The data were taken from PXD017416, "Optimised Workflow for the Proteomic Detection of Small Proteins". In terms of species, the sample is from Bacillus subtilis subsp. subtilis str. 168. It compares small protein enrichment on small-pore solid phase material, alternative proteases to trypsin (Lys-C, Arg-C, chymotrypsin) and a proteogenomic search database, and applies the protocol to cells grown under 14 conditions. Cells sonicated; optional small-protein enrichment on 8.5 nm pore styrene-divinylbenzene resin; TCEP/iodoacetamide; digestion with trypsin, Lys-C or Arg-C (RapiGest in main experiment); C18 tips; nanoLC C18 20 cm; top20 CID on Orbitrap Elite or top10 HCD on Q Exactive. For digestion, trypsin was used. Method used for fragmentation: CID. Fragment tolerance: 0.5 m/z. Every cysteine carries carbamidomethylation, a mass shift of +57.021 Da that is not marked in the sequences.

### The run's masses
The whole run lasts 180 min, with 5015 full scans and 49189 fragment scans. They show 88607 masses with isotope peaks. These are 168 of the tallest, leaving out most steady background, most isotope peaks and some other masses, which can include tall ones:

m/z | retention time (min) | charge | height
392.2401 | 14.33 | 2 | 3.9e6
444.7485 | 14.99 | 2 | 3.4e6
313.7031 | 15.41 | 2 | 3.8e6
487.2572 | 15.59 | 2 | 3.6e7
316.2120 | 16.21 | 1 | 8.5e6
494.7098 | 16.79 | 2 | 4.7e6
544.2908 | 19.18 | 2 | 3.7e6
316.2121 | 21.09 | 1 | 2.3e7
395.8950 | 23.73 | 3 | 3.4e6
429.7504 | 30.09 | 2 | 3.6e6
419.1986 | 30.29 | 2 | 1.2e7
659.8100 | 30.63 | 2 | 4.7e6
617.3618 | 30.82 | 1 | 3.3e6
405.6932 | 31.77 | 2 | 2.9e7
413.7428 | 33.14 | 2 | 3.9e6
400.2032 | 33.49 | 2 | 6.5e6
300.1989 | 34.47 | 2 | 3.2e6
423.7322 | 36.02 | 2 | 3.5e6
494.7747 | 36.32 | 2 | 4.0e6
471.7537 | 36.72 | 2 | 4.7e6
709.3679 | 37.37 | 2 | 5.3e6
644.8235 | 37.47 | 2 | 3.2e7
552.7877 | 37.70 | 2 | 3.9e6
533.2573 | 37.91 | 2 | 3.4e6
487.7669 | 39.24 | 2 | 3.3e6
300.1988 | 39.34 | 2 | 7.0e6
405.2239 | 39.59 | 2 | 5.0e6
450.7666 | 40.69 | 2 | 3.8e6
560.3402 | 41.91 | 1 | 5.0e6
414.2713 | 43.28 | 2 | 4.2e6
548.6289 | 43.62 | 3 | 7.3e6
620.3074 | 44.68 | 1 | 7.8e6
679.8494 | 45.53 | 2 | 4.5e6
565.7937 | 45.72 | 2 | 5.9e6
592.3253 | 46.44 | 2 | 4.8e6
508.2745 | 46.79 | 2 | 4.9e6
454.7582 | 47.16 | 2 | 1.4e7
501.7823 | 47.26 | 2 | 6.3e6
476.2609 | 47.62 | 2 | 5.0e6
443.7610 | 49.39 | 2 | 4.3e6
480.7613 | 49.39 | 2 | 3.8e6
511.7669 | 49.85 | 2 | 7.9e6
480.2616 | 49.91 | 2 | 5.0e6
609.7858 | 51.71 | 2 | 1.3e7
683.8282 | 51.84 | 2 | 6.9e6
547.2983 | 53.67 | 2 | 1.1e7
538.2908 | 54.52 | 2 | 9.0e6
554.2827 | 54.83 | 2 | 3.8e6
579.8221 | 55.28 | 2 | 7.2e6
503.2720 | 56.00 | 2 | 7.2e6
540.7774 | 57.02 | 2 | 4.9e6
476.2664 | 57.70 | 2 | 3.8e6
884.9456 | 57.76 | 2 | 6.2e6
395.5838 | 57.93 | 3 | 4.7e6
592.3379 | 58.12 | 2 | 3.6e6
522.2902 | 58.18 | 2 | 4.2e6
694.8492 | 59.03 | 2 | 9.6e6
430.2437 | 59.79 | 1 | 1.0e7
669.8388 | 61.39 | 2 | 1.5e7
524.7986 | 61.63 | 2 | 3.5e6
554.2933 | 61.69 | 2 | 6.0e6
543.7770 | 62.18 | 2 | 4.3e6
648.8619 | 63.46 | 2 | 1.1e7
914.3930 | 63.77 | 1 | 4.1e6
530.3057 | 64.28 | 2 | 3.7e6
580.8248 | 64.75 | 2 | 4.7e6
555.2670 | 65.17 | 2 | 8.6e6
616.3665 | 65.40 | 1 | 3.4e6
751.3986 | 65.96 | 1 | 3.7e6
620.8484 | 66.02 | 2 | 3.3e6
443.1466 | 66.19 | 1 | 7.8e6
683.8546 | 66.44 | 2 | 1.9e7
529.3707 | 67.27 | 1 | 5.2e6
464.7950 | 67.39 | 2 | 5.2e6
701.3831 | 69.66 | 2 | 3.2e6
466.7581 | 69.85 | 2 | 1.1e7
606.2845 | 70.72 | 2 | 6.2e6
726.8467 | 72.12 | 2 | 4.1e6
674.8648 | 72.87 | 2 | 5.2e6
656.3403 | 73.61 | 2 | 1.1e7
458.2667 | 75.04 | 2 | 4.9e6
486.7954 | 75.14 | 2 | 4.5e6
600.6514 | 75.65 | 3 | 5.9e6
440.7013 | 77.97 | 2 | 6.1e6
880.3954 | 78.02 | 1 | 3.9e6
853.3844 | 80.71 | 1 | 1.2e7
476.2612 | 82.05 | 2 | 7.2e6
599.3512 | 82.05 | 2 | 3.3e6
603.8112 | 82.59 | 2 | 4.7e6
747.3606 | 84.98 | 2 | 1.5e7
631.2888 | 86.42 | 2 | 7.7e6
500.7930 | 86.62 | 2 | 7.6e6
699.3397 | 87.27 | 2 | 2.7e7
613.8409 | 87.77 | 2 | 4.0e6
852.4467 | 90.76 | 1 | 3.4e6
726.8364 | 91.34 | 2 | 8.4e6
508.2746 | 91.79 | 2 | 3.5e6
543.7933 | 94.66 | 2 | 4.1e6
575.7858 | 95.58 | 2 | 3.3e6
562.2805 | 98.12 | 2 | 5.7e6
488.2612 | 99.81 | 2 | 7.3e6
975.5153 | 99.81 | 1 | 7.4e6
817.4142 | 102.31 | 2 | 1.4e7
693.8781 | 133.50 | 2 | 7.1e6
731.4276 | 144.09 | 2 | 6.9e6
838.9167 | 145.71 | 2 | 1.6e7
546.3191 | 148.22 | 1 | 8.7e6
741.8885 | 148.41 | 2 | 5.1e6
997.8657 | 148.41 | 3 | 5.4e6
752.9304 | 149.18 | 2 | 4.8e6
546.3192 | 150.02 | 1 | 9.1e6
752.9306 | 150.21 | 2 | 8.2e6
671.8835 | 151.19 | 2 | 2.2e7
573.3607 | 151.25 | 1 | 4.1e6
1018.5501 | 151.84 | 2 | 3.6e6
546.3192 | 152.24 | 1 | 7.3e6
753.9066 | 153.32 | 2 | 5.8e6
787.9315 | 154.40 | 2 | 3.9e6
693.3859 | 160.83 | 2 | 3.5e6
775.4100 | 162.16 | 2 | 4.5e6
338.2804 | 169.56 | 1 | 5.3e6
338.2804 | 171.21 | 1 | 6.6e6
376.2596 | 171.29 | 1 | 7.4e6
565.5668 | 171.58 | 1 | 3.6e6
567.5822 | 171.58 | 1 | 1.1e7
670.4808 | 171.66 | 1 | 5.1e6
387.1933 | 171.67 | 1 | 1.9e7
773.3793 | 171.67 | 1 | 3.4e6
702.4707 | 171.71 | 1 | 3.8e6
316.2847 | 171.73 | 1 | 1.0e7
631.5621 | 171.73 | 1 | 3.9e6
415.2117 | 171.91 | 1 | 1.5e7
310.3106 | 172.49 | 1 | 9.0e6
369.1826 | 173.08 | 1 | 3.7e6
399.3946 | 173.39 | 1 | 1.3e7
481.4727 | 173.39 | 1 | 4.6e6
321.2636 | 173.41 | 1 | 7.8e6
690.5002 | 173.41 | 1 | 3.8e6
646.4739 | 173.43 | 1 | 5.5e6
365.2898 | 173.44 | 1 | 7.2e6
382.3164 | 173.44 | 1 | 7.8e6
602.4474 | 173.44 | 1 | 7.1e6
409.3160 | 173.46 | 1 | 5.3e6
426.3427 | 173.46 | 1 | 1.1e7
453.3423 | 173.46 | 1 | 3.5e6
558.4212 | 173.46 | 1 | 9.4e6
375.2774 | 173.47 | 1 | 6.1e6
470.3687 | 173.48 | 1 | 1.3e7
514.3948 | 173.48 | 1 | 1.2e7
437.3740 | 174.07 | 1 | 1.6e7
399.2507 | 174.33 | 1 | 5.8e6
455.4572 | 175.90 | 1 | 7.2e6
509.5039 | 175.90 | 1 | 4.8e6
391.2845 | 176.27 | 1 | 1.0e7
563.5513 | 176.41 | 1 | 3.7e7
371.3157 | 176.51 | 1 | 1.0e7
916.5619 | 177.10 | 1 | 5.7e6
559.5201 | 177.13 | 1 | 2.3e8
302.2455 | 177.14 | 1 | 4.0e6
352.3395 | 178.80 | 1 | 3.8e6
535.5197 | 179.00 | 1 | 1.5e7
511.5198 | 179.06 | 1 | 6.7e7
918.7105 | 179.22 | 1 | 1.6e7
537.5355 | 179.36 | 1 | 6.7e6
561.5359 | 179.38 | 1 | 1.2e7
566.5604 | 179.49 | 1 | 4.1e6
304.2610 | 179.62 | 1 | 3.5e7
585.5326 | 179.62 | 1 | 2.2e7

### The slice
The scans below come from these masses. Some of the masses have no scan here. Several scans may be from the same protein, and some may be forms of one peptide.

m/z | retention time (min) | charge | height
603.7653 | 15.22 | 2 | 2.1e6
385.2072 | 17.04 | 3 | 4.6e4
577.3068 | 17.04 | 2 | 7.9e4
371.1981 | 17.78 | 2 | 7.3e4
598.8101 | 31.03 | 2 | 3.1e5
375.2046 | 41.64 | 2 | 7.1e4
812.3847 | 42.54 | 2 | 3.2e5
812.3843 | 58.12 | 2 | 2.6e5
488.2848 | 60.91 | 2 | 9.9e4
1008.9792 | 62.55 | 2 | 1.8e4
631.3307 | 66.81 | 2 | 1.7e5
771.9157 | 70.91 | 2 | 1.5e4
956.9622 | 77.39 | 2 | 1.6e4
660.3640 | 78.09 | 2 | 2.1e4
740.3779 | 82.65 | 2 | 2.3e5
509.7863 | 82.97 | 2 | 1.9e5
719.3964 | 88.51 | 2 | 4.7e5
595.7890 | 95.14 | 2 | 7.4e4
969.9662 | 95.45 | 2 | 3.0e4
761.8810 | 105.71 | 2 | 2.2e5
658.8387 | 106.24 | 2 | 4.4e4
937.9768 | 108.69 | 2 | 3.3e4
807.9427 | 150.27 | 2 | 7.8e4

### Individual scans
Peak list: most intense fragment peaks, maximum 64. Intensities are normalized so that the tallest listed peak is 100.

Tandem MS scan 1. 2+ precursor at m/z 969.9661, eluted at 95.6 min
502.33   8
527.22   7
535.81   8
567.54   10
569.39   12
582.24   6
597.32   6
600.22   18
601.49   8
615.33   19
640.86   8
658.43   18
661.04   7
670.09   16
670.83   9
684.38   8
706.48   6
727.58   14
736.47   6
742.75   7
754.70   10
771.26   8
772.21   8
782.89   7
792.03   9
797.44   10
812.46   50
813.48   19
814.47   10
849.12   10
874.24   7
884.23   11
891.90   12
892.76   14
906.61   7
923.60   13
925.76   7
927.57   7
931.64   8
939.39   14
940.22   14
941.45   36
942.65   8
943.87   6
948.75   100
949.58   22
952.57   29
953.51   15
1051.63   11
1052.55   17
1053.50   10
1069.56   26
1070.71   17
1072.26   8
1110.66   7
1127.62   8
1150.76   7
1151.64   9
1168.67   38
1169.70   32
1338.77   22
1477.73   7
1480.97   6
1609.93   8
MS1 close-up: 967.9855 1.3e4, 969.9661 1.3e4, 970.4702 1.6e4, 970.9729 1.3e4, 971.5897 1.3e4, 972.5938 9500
Best match: [Carbamyl]-ISLEDGIVQEPDHGCVK [highly likely]
Fragment ions:
y7+	812.46
y10+	1168.67
y8+	941.45
y10+ isotope	1169.70
y9+	1069.56
y12+	1338.77
y7+ isotope	813.48
b6+	658.43
y5+	600.22
y9-NH3+	1052.55
y9+ isotope	1070.71
y12++	670.09
y13++	727.58
y16++	891.90
y9-H2O+	1051.63
y9-NH3+ isotope	1053.50
y10-NH3+	1151.64
y14++	792.03
b10+	1127.62
b5+	601.49
y12-H2O++	661.04
y10-H2O+	1150.76
y14-H2O++	782.89
b10-NH3+	1110.66

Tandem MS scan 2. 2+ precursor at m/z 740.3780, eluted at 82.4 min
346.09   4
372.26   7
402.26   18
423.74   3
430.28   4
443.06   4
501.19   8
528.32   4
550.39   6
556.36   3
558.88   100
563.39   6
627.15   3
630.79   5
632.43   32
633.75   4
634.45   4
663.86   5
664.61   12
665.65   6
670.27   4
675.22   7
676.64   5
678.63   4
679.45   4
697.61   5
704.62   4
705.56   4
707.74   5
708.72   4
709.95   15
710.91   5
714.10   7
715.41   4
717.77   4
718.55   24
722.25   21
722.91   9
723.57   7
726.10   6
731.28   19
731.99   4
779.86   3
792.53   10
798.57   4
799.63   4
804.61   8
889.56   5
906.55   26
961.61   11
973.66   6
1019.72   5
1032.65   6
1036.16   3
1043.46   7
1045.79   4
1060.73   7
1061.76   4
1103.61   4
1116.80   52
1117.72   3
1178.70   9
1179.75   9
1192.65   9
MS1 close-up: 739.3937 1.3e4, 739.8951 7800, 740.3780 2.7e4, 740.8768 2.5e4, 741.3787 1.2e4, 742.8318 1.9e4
Best match: ESFPLNQYVGPTK [almost certain]
Fragment ions:
y10++	558.88
y10+	1116.80
y11++	632.43
y8+	906.55
parent-H2O++	731.28
y4+	402.26
y6+	664.61
b8-H2O+	961.61
y7+	792.53
b9-H2O+	1060.73
y6+ isotope	665.65
y8-NH3+	889.56
y9+	1019.72
b3-H2O+	346.09
b7-H2O+	798.57
b9-H2O+ isotope	1061.76
b5-H2O+	556.36

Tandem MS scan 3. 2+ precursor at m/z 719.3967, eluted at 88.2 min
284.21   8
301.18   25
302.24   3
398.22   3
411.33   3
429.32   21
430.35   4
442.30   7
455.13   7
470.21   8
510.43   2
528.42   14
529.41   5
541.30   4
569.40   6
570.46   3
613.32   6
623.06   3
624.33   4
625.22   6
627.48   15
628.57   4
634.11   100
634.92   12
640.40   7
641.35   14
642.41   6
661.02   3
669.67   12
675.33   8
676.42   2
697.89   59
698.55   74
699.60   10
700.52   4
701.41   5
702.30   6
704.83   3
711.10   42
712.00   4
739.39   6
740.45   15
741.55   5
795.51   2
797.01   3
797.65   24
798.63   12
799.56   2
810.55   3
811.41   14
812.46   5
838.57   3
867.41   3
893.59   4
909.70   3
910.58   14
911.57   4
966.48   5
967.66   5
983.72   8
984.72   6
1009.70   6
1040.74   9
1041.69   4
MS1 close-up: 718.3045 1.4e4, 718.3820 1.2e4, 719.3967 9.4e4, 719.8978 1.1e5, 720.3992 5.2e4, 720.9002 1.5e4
Best match: [Carbamyl]-GAPEGWVAVVKPGK [highly likely]
Fragment ions:
y12++	634.11
y7+	698.55
y3+	301.18
y8+	797.65
y4+	429.32
b7+	740.45
y6+	627.48
y5+	528.42
b8+	811.41
b6+	641.35
b9+	910.58
y8+ isotope	798.63
y13++	669.67
y7+ isotope	699.60
y10+	1040.74
y3-NH3+	284.21
y9+	983.72
b6+ isotope	642.41
a6+	613.32
b10+	1009.70
b7+ isotope	741.55
b8+ isotope	812.46
y5+ isotope	529.41
y4+ isotope	430.35
y10+ isotope	1041.69
y6+ isotope	628.57
b9+ isotope	911.57
y4-H2O+	411.33
b4+	398.22
y5-H2O+	510.43

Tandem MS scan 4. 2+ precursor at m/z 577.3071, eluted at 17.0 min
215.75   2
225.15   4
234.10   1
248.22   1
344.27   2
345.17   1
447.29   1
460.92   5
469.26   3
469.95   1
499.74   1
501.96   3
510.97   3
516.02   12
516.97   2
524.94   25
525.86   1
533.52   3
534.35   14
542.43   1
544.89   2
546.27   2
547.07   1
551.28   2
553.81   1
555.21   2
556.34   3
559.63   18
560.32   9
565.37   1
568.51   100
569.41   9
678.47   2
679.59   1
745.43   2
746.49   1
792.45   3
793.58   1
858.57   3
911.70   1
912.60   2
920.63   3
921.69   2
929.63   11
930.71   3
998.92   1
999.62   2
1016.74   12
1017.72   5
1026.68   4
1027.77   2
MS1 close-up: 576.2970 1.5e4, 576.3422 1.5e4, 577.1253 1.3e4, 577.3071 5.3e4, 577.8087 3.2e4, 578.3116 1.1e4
Best match: HSALRLNQQS [almost certain]
Fragment ions:
parent-H2O++	568.51
b9++	524.94
y9+	1016.74
b9-H2O++	516.02
y8+	929.63
y9+ isotope	1017.72
b8++	460.92
b2+	225.15
y8+ isotope	930.71
y7+	858.57
b7+	792.45
b8+	920.63
b8+ isotope	921.69
b7+ isotope	793.58

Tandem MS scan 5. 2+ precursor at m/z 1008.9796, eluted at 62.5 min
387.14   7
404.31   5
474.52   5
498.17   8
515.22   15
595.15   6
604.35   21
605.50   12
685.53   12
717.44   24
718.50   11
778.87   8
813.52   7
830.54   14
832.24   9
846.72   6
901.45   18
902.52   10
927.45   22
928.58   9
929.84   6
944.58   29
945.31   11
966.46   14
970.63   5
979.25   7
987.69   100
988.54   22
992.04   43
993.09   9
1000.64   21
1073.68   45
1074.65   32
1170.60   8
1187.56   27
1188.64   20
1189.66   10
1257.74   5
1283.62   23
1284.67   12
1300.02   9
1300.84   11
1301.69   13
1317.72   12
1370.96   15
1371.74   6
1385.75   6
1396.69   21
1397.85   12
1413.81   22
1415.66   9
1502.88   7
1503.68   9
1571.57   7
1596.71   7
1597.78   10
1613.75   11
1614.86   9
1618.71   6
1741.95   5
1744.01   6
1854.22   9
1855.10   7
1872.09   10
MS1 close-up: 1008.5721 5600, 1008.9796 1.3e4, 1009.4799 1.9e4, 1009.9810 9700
Best match: [Carbamyl]-VTRDNAEDNEIIAEQEK [highly likely]
Fragment ions:
y9+	1073.68
y9+ isotope	1074.65
b8+	944.58
b10+	1187.56
y6+	717.44
b11-NH3+	1283.62
b12+	1413.81
b8-NH3+	927.45
y5+	604.35
b12-NH3+	1396.69
y10+	1188.64
b4+	515.22
y7+	830.54
b12-NH3+ isotope	1397.85
b11-NH3+ isotope	1284.67
y11+	1317.72
b14+	1613.75
y6+ isotope	718.50
y10+ isotope	1189.66
b14+ isotope	1614.86
b8-NH3+ isotope	928.58
b4-NH3+	498.17
y10-H2O+ or b10-NH3+	1170.60
y13+	1502.88
b14-NH3+	1596.71
y7-NH3+	813.52
y3-NH3+	387.14
a12+	1385.75
y10++	595.15
b15+	1741.95
y3+	404.31

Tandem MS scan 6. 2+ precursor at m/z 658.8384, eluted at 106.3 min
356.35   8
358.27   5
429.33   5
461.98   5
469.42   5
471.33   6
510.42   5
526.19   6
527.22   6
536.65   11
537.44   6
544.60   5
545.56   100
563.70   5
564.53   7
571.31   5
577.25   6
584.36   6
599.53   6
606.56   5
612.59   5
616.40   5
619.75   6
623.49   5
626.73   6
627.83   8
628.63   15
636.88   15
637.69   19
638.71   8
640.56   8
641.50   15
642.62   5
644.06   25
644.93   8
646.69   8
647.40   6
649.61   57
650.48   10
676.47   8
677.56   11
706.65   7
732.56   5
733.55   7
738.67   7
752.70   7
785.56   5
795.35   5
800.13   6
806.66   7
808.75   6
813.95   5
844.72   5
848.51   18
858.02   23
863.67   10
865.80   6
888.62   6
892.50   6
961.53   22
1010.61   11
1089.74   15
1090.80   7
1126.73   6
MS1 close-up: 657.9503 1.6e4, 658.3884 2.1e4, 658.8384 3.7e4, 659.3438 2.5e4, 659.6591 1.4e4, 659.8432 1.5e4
Best match: [Carbamyl]-NVVIDPVMVCK [highly likely]
Fragment ions:
parent-H2O++	649.61
y8+	961.53
y7+	848.51
b9+	1010.61
b3+	356.35
y6+	733.55
b5+	584.36
b4+	469.42

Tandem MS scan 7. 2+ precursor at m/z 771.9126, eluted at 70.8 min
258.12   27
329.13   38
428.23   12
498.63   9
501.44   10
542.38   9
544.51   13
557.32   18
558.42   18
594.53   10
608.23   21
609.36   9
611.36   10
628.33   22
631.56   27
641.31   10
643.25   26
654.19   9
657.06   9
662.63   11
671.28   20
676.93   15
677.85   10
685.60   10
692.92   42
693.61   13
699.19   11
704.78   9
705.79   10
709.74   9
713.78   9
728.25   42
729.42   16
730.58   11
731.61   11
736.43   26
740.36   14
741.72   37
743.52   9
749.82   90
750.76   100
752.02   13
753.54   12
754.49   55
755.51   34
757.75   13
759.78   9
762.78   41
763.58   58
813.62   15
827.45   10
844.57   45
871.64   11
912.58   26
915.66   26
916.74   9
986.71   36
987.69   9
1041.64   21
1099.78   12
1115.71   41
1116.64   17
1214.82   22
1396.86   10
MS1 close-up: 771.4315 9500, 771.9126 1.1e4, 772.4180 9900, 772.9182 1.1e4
Best match: [Carbamyl]-DVAVEAANVSQIRK [highly likely]
Fragment ions:
y7+	844.57
y13++	692.92
parent-H2O++	762.78
y10+	1115.71
b3+	329.13
y9+	986.71
b2+	258.12
y5+	631.56
y8+	915.66
b9+	912.58
b6+	628.33
y11+	1214.82
y11++	608.23
y10++	558.42
b5+	557.32
y10+ isotope	1116.64
b8+	813.62
y4+	544.51
b4+	428.23
y6+	730.58
b13+	1396.86
y9+ isotope	987.69
y8+ isotope	916.74

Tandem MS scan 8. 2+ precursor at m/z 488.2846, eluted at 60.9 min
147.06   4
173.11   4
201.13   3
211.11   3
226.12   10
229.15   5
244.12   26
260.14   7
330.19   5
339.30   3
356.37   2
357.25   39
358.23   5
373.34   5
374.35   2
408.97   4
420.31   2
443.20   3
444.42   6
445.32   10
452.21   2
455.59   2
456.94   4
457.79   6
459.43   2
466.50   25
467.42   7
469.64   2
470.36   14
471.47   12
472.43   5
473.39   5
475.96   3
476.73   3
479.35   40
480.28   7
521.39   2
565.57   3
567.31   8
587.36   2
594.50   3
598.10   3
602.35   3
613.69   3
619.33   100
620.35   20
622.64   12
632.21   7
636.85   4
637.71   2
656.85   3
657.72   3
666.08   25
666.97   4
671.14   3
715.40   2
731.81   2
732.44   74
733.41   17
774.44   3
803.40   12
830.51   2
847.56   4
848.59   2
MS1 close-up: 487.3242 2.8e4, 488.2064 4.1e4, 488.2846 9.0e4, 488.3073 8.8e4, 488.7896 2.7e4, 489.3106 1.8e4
Best match: RLSFDLPK [highly likely]
Fragment ions:
y5+	619.33
b6+	732.44
parent-H2O++	479.35
y3+ or b3+	357.25
y2+	244.12
y5+ isotope	620.35
b6+ isotope	733.41
y2-H2O+	226.12
y1+	147.06
b6-NH3+	715.40

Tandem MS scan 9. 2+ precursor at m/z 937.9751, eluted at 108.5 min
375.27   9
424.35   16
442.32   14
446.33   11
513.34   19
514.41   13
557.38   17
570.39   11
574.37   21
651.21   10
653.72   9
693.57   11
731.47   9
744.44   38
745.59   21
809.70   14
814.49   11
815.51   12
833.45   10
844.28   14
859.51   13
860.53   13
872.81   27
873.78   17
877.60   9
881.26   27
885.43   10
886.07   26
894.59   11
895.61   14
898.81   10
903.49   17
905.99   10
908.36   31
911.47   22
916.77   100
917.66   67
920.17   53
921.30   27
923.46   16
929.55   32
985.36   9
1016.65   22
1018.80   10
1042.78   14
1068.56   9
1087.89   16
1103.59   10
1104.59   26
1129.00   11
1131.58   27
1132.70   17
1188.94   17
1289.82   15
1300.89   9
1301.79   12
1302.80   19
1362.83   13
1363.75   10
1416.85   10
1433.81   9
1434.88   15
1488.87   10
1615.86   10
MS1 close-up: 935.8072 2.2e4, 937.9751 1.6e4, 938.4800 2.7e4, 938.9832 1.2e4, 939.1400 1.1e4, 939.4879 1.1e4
Best match: [Carbamyl]-ALTIAGSDSSGGAGIQADLK [highly likely]
Fragment ions:
y7+	744.44
y10+	929.55
y19++	881.26
b13+	1131.58
y11+	1016.65
y5+	574.37
y7+ isotope	745.59
b5+	513.34
y5-NH3+	557.38
b13+ isotope	1132.70
b4-H2O+	424.35
b4+	442.32
b9+	859.51
y15+	1362.83
b15+	1301.79
y8+	815.51
y4+	446.33
b6+	570.39
y12+	1103.59
b18+	1615.86
y15+ isotope	1363.75
y3+	375.27
y16+	1433.81

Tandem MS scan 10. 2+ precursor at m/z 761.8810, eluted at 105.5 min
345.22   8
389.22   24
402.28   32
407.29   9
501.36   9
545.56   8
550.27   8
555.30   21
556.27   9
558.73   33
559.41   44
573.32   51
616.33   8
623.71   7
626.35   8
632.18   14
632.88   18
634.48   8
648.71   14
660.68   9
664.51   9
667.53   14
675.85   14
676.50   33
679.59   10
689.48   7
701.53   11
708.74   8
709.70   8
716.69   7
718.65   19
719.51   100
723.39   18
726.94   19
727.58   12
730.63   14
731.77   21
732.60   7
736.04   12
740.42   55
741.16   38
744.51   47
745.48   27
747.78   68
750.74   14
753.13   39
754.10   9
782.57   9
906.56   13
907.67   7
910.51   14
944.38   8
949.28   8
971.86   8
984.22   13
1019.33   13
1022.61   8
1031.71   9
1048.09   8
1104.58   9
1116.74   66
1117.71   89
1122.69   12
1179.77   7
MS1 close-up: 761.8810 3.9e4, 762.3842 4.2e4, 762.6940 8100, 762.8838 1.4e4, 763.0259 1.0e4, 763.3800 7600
Compared with scan 2, the neutral mass is about 43.01 Da heavier. Recurring here: that scan's y4+, y6+, y8+, y10+ and y10++.
Best match: [Carbamyl]-ESFPLNQYVGPTK [highly likely]
Fragment ions:
y10+	1116.74
parent-H2O++	753.13
y10++	558.73
y4+	402.28
b3-H2O+	389.22
y8+	906.56
b9-NH3+	1104.58
b3+	407.29
y5+	501.36
y6+	664.51
b8+	1022.61
y3+	345.22
y8+ isotope	907.67

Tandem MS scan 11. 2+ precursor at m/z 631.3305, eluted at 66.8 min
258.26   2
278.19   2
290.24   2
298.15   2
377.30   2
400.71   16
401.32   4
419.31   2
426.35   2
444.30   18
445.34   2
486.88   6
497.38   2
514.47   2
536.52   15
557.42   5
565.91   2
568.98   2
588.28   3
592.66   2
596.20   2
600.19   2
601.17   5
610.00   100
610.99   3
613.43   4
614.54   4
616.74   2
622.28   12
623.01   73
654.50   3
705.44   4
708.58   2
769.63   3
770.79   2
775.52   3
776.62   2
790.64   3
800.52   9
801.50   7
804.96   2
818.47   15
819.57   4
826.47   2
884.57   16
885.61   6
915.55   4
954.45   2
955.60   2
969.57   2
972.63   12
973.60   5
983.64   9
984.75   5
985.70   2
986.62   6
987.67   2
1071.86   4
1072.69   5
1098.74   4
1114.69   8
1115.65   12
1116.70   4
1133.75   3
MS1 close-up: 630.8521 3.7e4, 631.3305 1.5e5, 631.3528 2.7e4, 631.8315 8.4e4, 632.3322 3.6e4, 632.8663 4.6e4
Best match: [Carbamyl]-FVGDSRIPAEK [highly likely]
Fragment ions:
y4+ or b4-H2O+	444.30
y7++ or b7-H2O++	400.71
b7+	818.47
y10++	536.52
b10+	1115.65
parent-H2O++	622.28
y9+	972.63
y7+	800.52
y9++	486.88
b9+	986.62
y9+ isotope	973.60
y5+	557.42
b6+	705.44
b7+ isotope	819.57
b10+ isotope	1116.70
b2+	290.24
y9-NH3+	955.60
y2-H2O+	258.26
b9-NH3+	969.57
b9+ isotope	987.67

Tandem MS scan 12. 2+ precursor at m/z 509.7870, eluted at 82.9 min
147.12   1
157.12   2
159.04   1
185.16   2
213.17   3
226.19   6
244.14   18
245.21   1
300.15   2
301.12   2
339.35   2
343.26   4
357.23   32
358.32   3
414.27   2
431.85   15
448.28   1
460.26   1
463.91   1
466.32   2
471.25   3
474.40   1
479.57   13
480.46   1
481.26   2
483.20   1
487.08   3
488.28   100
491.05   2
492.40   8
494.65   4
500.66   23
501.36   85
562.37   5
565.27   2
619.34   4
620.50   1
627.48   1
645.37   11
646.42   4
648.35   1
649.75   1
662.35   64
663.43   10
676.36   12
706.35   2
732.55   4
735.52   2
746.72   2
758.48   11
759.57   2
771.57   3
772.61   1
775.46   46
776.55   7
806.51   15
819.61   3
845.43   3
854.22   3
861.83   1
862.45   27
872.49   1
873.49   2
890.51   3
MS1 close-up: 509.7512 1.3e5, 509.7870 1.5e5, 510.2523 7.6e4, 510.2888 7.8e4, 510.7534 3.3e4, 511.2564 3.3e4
Relative to scan 8, the neutral mass is about 43.00 Da heavier. Shared peaks include scan 8's y1+, y2+ and y5+. Moved by the same mass: scan 8's b6+ to 775.46.
Best match: [Carbamyl]-RLSFDLPK [more likely than not]
Fragment ions:
b5+	662.35
b6+	775.46
y3+	357.23
parent-H2O++	500.66
y2+	244.14
b5-NH3+	645.37
b6-NH3+	758.48
b5+ isotope	663.43
b6+ isotope	776.55
y2-H2O+	226.19
y5+	619.34
b5-NH3+ isotope	646.42
y3+ isotope	358.32
y6+	706.35
b6-NH3+ isotope	759.57
y1+	147.12
y5+ isotope	620.50
b7+	872.49

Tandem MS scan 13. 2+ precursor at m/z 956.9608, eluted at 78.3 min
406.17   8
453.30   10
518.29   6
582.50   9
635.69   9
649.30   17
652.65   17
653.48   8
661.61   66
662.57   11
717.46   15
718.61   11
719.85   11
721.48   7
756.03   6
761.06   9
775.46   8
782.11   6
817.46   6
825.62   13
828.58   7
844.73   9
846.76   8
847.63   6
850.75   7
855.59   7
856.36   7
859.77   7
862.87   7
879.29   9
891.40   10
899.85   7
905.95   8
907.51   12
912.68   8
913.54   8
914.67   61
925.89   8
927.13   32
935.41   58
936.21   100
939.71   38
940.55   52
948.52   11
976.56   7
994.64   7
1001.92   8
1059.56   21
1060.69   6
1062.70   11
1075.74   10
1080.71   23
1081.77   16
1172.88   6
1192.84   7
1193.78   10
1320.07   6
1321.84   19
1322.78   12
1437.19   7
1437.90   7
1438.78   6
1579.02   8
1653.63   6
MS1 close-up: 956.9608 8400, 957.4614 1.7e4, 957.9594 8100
Best match: [Carbamyl]-GYAAADGAISFEAQRNTK [highly likely]
Fragment ions:
y12++	661.61
y9+	1080.71
y12+	1321.84
y12-H2O++	652.65
b7+	649.30
y9+ isotope	1081.77
y6+	717.46
y16++	825.62
y12+ isotope	1322.78
y9-H2O+	1062.70
y10+	1193.78
b4+	406.17
y15+	1579.02
y7+	846.76
y7-H2O+	828.58
y8-NH3+	976.56
y4+	518.29

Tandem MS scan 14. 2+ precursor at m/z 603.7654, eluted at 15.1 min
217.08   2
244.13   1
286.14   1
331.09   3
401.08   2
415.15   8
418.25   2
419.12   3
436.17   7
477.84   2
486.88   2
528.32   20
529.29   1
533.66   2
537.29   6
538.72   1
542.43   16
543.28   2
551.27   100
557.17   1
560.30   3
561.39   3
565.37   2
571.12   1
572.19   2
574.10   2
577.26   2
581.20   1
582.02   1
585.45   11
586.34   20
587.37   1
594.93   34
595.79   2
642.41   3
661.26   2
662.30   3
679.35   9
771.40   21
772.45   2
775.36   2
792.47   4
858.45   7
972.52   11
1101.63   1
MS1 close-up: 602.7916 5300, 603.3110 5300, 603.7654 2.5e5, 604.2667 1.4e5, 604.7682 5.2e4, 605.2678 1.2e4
Best match: REEIGGESNES [almost certain]
Fragment ions:
b10++	551.27
parent-H2O++	594.93
b7+	771.40
b4+	528.32
b10-H2O++	542.43
b5+	585.45
b9+	972.52
y7+	679.35
b3+	415.15
b8+	858.45
y4+	436.17
y8+	792.47
b6+	642.41
y7-NH3+	662.30
y4-NH3+	419.12
y3-H2O+	331.09
b9++	486.88
b7+ isotope	772.45
y2-H2O+	217.08
b4+ isotope	529.29

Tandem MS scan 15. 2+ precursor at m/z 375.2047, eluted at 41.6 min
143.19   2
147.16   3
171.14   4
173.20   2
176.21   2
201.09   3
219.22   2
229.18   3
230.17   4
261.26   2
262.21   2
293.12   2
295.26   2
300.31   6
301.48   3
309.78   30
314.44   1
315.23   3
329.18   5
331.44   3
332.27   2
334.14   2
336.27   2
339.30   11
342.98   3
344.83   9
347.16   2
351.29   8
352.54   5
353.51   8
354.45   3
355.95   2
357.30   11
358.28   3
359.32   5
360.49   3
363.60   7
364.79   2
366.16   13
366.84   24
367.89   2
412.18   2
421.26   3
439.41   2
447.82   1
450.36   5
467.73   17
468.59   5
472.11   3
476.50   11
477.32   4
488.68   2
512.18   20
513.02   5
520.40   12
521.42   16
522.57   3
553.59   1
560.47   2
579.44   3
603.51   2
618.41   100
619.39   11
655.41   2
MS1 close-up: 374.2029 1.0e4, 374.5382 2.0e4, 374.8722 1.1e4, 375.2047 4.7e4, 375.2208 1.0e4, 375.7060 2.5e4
Best match: MPAGVFK [highly likely]
Fragment ions:
y6+	618.41
y6++	309.78
y5+	521.42
parent-H2O++	366.16
y6+ isotope	619.39
b4-H2O+	339.30
b4+	357.30
b3+	300.31
y4+	450.36
y1+	147.16
b4+ isotope	358.28
b2+	229.18
y5+ isotope	522.57
b6+	603.51

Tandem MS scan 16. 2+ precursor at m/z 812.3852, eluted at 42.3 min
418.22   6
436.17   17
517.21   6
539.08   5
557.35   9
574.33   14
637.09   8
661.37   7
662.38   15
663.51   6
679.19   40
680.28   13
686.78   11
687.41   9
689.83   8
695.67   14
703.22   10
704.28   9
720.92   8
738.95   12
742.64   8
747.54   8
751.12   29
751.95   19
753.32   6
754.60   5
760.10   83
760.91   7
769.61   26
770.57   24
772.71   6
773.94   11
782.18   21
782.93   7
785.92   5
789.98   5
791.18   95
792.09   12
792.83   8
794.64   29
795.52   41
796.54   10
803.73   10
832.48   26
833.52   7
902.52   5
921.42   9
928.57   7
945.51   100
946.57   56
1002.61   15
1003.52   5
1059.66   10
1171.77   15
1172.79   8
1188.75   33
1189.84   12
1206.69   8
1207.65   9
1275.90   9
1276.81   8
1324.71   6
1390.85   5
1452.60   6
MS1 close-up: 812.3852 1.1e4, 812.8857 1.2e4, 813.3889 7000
Compared with scan 14, this peptide measures about 417.24 Da heavier. The peaks in common include that scan's y4+ and y7+. Shifted by that mass: that scan's b3+ to 832.48 (b6+ here), b4+ to 945.51 (b7+ here), b5+ to 1002.61 (b8+ here), b6+ to 1059.66 (b9+ here), b7+ to 1188.75 (b10+ here).
Best match: FVK[Carbamyl]REEIGGESNES [more likely than not]; [Carbamyl]-FVKREEIGGESNES [less likely]
The fragments leave the site open.
Fragment ions for the first candidate:
b7+	945.51
b13++	760.10
b7+ isotope	946.57
y7+	679.19
b10+	1188.75
b6+	832.48
y4+	436.17
b8+	1002.61
b4+	574.33
y7+ isotope	680.28
y13++	738.95
b10+ isotope	1189.84
parent-H2O++	803.73
b5+	703.22
b9+	1059.66
y9+	921.42
b4-NH3+	557.35
y11+	1206.69
y7-H2O+	661.37
b7-NH3+	928.57
b6+ isotope	833.52
b8+ isotope	1003.52

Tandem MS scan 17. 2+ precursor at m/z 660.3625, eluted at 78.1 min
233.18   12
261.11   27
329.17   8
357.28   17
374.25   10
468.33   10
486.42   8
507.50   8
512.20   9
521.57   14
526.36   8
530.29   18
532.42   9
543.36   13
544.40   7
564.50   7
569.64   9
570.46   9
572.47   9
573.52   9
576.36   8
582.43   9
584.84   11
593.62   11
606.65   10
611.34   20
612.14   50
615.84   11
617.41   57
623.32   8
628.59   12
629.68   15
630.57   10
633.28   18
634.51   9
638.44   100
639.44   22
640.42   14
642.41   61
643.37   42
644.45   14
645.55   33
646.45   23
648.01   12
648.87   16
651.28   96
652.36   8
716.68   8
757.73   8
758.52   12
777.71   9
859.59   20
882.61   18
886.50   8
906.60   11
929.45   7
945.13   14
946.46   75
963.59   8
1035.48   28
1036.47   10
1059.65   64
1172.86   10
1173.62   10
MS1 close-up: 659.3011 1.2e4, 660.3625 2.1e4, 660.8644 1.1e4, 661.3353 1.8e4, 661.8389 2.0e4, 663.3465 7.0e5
Best match: FLISTNTGEPLK [almost certain]
Fragment ions:
parent-H2O++	651.28
y9+	946.46
y10+	1059.65
b2+	261.11
y8+	859.59
y10++	530.29
y3+	357.28
y5+	543.36
a2+	233.18
y7+	758.52
y11+	1172.86
y4-H2O+	468.33
b3+	374.25
b9+	963.59
y5-NH3+	526.36
y4+	486.42
y9-NH3+	929.45

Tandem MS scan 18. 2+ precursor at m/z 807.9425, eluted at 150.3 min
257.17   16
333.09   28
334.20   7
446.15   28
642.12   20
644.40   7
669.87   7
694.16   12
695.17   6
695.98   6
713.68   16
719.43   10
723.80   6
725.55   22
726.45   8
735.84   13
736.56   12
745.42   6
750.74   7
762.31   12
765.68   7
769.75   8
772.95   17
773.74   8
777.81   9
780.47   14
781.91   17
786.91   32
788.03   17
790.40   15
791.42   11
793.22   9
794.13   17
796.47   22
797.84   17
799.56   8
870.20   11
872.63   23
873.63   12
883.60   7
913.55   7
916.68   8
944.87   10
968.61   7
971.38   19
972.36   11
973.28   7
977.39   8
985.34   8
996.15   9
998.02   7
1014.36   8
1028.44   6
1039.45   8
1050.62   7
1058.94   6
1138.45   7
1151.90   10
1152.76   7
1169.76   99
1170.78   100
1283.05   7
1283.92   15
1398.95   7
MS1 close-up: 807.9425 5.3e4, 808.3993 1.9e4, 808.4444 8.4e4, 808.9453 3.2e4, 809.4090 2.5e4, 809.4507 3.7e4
Best match: [Carbamyl]-TGMLPTVDIIELAAK [about even]
Fragment ions:
y11+	1169.76
b3+	333.09
b4+	446.15
y8+	872.63
y12++	642.12
b9+ or y9+	971.38
y14++	735.84
y8+ isotope	873.63

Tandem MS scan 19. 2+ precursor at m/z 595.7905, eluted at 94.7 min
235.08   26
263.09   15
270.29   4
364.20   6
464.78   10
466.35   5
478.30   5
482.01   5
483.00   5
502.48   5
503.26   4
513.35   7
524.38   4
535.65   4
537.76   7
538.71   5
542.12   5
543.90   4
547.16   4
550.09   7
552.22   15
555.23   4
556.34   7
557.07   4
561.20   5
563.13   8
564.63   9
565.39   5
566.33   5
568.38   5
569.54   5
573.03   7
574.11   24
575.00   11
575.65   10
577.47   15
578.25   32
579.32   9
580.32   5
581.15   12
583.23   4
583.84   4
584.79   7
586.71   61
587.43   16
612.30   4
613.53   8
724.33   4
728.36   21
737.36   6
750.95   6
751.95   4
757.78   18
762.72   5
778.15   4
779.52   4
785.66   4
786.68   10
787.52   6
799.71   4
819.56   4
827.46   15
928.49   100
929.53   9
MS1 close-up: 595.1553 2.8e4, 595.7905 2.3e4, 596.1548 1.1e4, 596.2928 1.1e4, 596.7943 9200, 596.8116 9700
Best match: YVTVDFDGFK [almost certain]
Fragment ions:
y8+	928.49
parent-H2O++	586.71
b5+	578.25
a2+	235.08
y6+	728.36
y7+	827.46
b2+	263.09
y8++	464.78
b5+ isotope	579.32
y8+ isotope	929.53
b3+	364.20
y4+	466.35

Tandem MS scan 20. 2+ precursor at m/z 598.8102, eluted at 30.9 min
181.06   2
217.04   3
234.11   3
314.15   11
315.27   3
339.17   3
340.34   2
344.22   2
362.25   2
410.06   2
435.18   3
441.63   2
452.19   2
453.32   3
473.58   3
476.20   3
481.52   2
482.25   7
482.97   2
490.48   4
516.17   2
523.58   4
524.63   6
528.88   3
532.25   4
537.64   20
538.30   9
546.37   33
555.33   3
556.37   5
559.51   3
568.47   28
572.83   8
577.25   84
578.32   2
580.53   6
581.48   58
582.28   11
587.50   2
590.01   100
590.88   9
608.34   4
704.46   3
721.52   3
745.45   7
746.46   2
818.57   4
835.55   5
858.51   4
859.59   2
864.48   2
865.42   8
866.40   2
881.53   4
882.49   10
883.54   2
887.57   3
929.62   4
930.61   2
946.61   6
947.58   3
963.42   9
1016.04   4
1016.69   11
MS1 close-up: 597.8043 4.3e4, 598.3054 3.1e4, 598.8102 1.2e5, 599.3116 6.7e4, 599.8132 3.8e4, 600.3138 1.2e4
Against scan 4, this peptide measures about 43.01 Da heavier. Recurring here: that scan's y7+, y8+ and y9+. Shifted by that mass, divided by the ion's charge: that scan's b7+ to 835.55, b8+ to 963.42, b9++ to 546.37.
Best match: [Carbamyl]-HSALRLNQQS [highly likely]
Fragment ions:
parent-H2O++	590.01
b9++	546.37
y9+	1016.69
b8+	963.42
y6+	745.45
b8-NH3+	946.61
b7+	835.55
y7+	858.51
y8+	929.62
b5+	608.34
b7-NH3+	818.57
b6+	721.52
y4+	476.20
b6-NH3+	704.46
y2+	234.11
b3+	339.17
b8-NH3+ isotope	947.58
y3+	362.25
y3-H2O+	344.22
y8+ isotope	930.61
y6+ isotope	746.46
y7+ isotope	859.59

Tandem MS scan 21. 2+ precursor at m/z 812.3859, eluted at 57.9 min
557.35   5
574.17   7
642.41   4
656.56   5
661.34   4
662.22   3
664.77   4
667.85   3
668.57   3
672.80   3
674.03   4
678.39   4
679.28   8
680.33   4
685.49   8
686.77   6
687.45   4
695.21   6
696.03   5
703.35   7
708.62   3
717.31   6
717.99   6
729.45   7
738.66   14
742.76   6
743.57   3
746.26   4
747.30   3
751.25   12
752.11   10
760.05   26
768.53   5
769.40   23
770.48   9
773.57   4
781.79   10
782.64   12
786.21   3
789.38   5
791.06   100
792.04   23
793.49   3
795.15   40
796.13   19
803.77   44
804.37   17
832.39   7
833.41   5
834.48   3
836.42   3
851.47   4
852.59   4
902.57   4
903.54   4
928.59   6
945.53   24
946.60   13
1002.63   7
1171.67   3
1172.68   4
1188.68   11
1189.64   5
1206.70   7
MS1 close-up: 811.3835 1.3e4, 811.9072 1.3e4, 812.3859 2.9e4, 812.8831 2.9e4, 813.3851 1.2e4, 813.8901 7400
Relative to scan 14, this peptide measures about 417.24 Da heavier. Shared peaks include that scan's y7+. Shifted by that mass, divided by the ion's charge: scan 14's b3+ to 832.39 (b6+ here), b4+ to 945.53 (b7+ here), b5+ to 1002.63 (b8+ here), b7+ to 1188.68 (b10+ here), b10++ to 760.05 (b13++ here).
Best match: [Carbamyl]-FVKREEIGGESNES [highly likely]
Fragment ions:
parent-H2O++	803.77
b13++	760.05
b7+	945.53
b7+ isotope	946.60
b10+	1188.68
y7+	679.28
b5-H2O+	685.49
b5+	703.35
b6+	832.39
b8+	1002.63
b7-NH3+	928.59
b4-NH3+	557.35
y7-H2O+	661.34
y7+ isotope	680.33
b10-NH3+	1171.67

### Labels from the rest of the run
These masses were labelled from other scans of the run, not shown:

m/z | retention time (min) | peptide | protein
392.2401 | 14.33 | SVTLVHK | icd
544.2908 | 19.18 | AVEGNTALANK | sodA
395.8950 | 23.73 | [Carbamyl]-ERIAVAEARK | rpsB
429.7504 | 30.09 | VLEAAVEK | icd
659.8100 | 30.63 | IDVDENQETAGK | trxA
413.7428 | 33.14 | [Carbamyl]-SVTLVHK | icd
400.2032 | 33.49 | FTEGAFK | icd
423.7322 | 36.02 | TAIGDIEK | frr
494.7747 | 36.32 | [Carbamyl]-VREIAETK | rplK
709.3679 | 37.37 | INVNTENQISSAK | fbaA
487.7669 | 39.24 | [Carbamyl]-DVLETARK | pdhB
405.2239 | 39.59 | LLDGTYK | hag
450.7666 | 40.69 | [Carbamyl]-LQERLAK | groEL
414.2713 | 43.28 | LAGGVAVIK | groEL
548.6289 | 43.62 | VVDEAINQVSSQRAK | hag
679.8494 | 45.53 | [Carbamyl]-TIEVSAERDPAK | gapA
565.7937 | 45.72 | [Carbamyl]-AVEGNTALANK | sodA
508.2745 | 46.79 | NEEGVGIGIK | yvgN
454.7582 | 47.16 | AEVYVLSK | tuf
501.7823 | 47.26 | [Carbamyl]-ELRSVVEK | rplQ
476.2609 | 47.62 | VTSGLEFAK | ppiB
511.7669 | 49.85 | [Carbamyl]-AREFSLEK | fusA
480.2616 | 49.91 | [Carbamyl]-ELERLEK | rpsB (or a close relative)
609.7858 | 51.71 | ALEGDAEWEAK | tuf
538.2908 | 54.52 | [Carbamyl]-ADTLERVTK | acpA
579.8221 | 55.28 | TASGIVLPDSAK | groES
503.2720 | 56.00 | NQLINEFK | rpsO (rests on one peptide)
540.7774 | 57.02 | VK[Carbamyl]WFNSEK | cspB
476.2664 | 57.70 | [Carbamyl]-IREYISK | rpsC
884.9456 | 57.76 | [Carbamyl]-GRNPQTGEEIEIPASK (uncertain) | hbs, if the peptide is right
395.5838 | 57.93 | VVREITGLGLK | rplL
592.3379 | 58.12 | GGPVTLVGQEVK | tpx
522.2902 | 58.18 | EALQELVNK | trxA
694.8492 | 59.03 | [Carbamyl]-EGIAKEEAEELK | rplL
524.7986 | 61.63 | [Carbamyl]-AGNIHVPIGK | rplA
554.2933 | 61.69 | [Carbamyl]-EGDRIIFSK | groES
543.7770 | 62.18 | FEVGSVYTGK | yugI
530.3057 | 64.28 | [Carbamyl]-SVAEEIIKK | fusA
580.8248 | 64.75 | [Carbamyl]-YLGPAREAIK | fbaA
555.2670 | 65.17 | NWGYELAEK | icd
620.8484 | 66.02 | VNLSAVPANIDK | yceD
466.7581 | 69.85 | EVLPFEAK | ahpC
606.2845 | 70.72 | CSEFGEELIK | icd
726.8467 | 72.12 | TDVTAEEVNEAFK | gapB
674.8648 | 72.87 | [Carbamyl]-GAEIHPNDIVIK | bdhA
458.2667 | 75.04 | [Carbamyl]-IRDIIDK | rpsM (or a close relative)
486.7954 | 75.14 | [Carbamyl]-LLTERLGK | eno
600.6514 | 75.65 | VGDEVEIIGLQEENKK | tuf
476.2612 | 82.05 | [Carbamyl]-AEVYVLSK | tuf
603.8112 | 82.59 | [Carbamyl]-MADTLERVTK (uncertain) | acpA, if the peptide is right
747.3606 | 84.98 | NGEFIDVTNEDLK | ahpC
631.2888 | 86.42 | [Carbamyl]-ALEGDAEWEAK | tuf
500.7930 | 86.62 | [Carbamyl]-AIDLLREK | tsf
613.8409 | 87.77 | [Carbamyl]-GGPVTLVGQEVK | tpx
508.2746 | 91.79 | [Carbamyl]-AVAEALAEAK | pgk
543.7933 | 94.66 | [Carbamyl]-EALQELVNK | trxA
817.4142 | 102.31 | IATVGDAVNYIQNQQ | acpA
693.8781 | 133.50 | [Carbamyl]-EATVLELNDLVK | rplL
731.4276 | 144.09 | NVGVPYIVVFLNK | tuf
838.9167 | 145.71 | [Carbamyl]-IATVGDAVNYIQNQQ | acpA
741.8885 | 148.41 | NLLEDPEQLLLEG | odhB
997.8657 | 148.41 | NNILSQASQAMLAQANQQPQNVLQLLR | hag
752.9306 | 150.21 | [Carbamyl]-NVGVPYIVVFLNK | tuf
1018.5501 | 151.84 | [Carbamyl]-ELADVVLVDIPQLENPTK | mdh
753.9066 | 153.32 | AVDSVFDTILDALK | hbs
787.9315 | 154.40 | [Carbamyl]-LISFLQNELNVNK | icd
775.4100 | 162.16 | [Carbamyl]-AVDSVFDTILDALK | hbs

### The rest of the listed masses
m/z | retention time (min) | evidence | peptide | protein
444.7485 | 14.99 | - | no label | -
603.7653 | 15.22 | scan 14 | REEIGGESNES | rplP
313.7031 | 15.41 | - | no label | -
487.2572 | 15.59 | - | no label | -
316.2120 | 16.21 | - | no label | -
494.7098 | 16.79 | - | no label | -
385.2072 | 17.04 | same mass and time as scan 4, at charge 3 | HSALRLNQQS | pdxK
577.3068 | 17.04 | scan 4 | HSALRLNQQS | pdxK
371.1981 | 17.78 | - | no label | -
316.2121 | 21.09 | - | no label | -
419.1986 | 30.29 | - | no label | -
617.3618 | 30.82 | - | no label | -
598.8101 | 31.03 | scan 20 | [Carbamyl]-HSALRLNQQS | pdxK
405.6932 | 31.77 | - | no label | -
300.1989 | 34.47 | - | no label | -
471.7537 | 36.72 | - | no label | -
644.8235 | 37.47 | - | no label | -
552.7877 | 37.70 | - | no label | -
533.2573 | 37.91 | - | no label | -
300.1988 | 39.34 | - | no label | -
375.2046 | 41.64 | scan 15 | MPAGVFK | qcrC
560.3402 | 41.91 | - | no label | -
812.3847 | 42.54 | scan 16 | FVK[Carbamyl]REEIGGESNES (site uncertain) | rplP
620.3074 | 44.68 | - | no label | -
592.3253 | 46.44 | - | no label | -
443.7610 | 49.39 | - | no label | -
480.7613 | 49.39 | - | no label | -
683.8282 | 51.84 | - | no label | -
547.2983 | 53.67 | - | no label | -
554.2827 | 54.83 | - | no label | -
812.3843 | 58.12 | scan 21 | [Carbamyl]-FVKREEIGGESNES | rplP
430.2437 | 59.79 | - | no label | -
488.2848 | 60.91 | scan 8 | RLSFDLPK | nin
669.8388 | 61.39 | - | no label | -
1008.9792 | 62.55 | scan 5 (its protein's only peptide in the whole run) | [Carbamyl]-VTRDNAEDNEIIAEQEK | yubF (rests on one peptide)
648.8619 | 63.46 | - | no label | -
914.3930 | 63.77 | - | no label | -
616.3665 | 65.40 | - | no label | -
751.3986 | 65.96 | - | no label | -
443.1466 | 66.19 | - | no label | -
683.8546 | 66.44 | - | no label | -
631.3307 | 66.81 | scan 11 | [Carbamyl]-FVGDSRIPAEK | qcrC
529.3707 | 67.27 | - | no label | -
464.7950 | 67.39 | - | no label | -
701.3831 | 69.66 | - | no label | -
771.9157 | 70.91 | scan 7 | [Carbamyl]-DVAVEAANVSQIRK | recN
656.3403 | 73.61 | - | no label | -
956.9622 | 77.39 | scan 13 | [Carbamyl]-GYAAADGAISFEAQRNTK | nin
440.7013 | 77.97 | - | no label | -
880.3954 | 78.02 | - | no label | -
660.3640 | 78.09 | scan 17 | FLISTNTGEPLK | recN
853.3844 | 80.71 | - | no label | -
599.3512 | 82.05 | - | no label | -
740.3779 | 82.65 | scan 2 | ESFPLNQYVGPTK | pdxK
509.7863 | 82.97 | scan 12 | [Carbamyl]-RLSFDLPK (uncertain) | nin, if the peptide is right
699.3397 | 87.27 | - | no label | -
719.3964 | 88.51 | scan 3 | [Carbamyl]-GAPEGWVAVVKPGK | rplP
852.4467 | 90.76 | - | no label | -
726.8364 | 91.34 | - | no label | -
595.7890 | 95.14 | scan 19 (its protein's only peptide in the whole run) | YVTVDFDGFK | tagV (rests on one peptide)
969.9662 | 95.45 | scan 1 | [Carbamyl]-ISLEDGIVQEPDHGCVK | nasE
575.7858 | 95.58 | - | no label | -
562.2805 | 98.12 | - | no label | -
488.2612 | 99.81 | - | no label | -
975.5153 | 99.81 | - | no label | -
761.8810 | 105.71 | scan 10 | [Carbamyl]-ESFPLNQYVGPTK | pdxK
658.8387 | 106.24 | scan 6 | [Carbamyl]-NVVIDPVMVCK | pdxK
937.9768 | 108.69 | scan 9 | [Carbamyl]-ALTIAGSDSSGGAGIQADLK | pdxK
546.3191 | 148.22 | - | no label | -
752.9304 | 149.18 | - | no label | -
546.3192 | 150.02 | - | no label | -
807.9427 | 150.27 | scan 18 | [Carbamyl]-TGMLPTVDIIELAAK (only a guess) | pdxK, if the peptide is right
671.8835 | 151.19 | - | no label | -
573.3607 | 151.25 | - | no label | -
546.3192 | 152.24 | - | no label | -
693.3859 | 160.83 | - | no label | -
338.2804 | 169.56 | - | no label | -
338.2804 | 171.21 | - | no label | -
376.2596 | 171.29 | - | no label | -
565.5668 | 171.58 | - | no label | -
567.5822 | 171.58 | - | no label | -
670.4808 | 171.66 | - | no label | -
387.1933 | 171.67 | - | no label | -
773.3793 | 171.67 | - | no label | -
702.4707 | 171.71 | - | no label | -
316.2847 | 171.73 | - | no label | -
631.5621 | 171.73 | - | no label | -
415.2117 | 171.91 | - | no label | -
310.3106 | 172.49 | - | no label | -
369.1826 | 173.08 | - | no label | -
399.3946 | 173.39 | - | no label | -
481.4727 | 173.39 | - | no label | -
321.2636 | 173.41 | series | probably a PEG-type polymer or detergent, one of a series 44.026 Da apart in neutral mass | -
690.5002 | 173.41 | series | probably a PEG-type polymer or detergent, one of a series 44.026 Da apart in neutral mass | -
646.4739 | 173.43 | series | probably a PEG-type polymer or detergent, one of a series 44.026 Da apart in neutral mass | -
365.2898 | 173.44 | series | probably a PEG-type polymer or detergent, one of a series 44.026 Da apart in neutral mass | -
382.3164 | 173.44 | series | probably a PEG-type polymer or detergent, one of a series 44.026 Da apart in neutral mass | -
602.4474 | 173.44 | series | probably a PEG-type polymer or detergent, one of a series 44.026 Da apart in neutral mass | -
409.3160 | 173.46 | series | probably a PEG-type polymer or detergent, one of a series 44.026 Da apart in neutral mass | -
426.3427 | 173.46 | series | probably a PEG-type polymer or detergent, one of a series 44.026 Da apart in neutral mass | -
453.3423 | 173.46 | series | probably a PEG-type polymer or detergent, one of a series 44.026 Da apart in neutral mass | -
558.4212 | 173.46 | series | probably a PEG-type polymer or detergent, one of a series 44.026 Da apart in neutral mass | -
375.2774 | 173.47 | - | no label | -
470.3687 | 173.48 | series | probably a PEG-type polymer or detergent, one of a series 44.026 Da apart in neutral mass | -
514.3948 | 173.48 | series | probably a PEG-type polymer or detergent, one of a series 44.026 Da apart in neutral mass | -
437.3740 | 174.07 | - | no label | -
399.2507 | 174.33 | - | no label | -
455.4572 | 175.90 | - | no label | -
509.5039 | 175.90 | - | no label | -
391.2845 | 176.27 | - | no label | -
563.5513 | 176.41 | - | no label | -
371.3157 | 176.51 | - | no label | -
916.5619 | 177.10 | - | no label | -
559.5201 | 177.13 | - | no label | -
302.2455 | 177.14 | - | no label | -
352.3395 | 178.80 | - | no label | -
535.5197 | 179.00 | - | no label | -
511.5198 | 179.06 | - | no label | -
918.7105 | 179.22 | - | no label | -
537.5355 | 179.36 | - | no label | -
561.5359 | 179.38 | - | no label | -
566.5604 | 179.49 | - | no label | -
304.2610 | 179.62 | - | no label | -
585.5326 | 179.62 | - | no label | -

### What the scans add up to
- Scans 2, 4, 6, 9, 10 and 20: 4 peptides of Pyridoxine kinase (pdxK, P39610). These scans cover residues 6-25, 103-113 and 249-271 of its 271 residues. Scan 18 may belong here too.
- Scans 3, 14, 16 and 21: 3 peptides of Large ribosomal subunit protein uL16 (rplP, P14577). These scans cover residues 88-101 and 131-144 of its 144 residues.
- Scans 7 and 17: 2 peptides of DNA repair protein RecN (recN, P17894). These scans cover residues 357-370 and 429-440 of its 576 residues.
- Scans 8 and 13: 2 peptides of DNA-entry nuclease inhibitor (nin, P12669). These scans cover residues 39-56 and 96-103 of its 132 residues. Scan 12 may belong here too.
- Scans 11 and 15: 2 peptides of Menaquinol:cytochrome c reductase cytochrome c subunit (qcrC, P46913). These scans cover residues 9-19 and 230-236 of its 255 residues.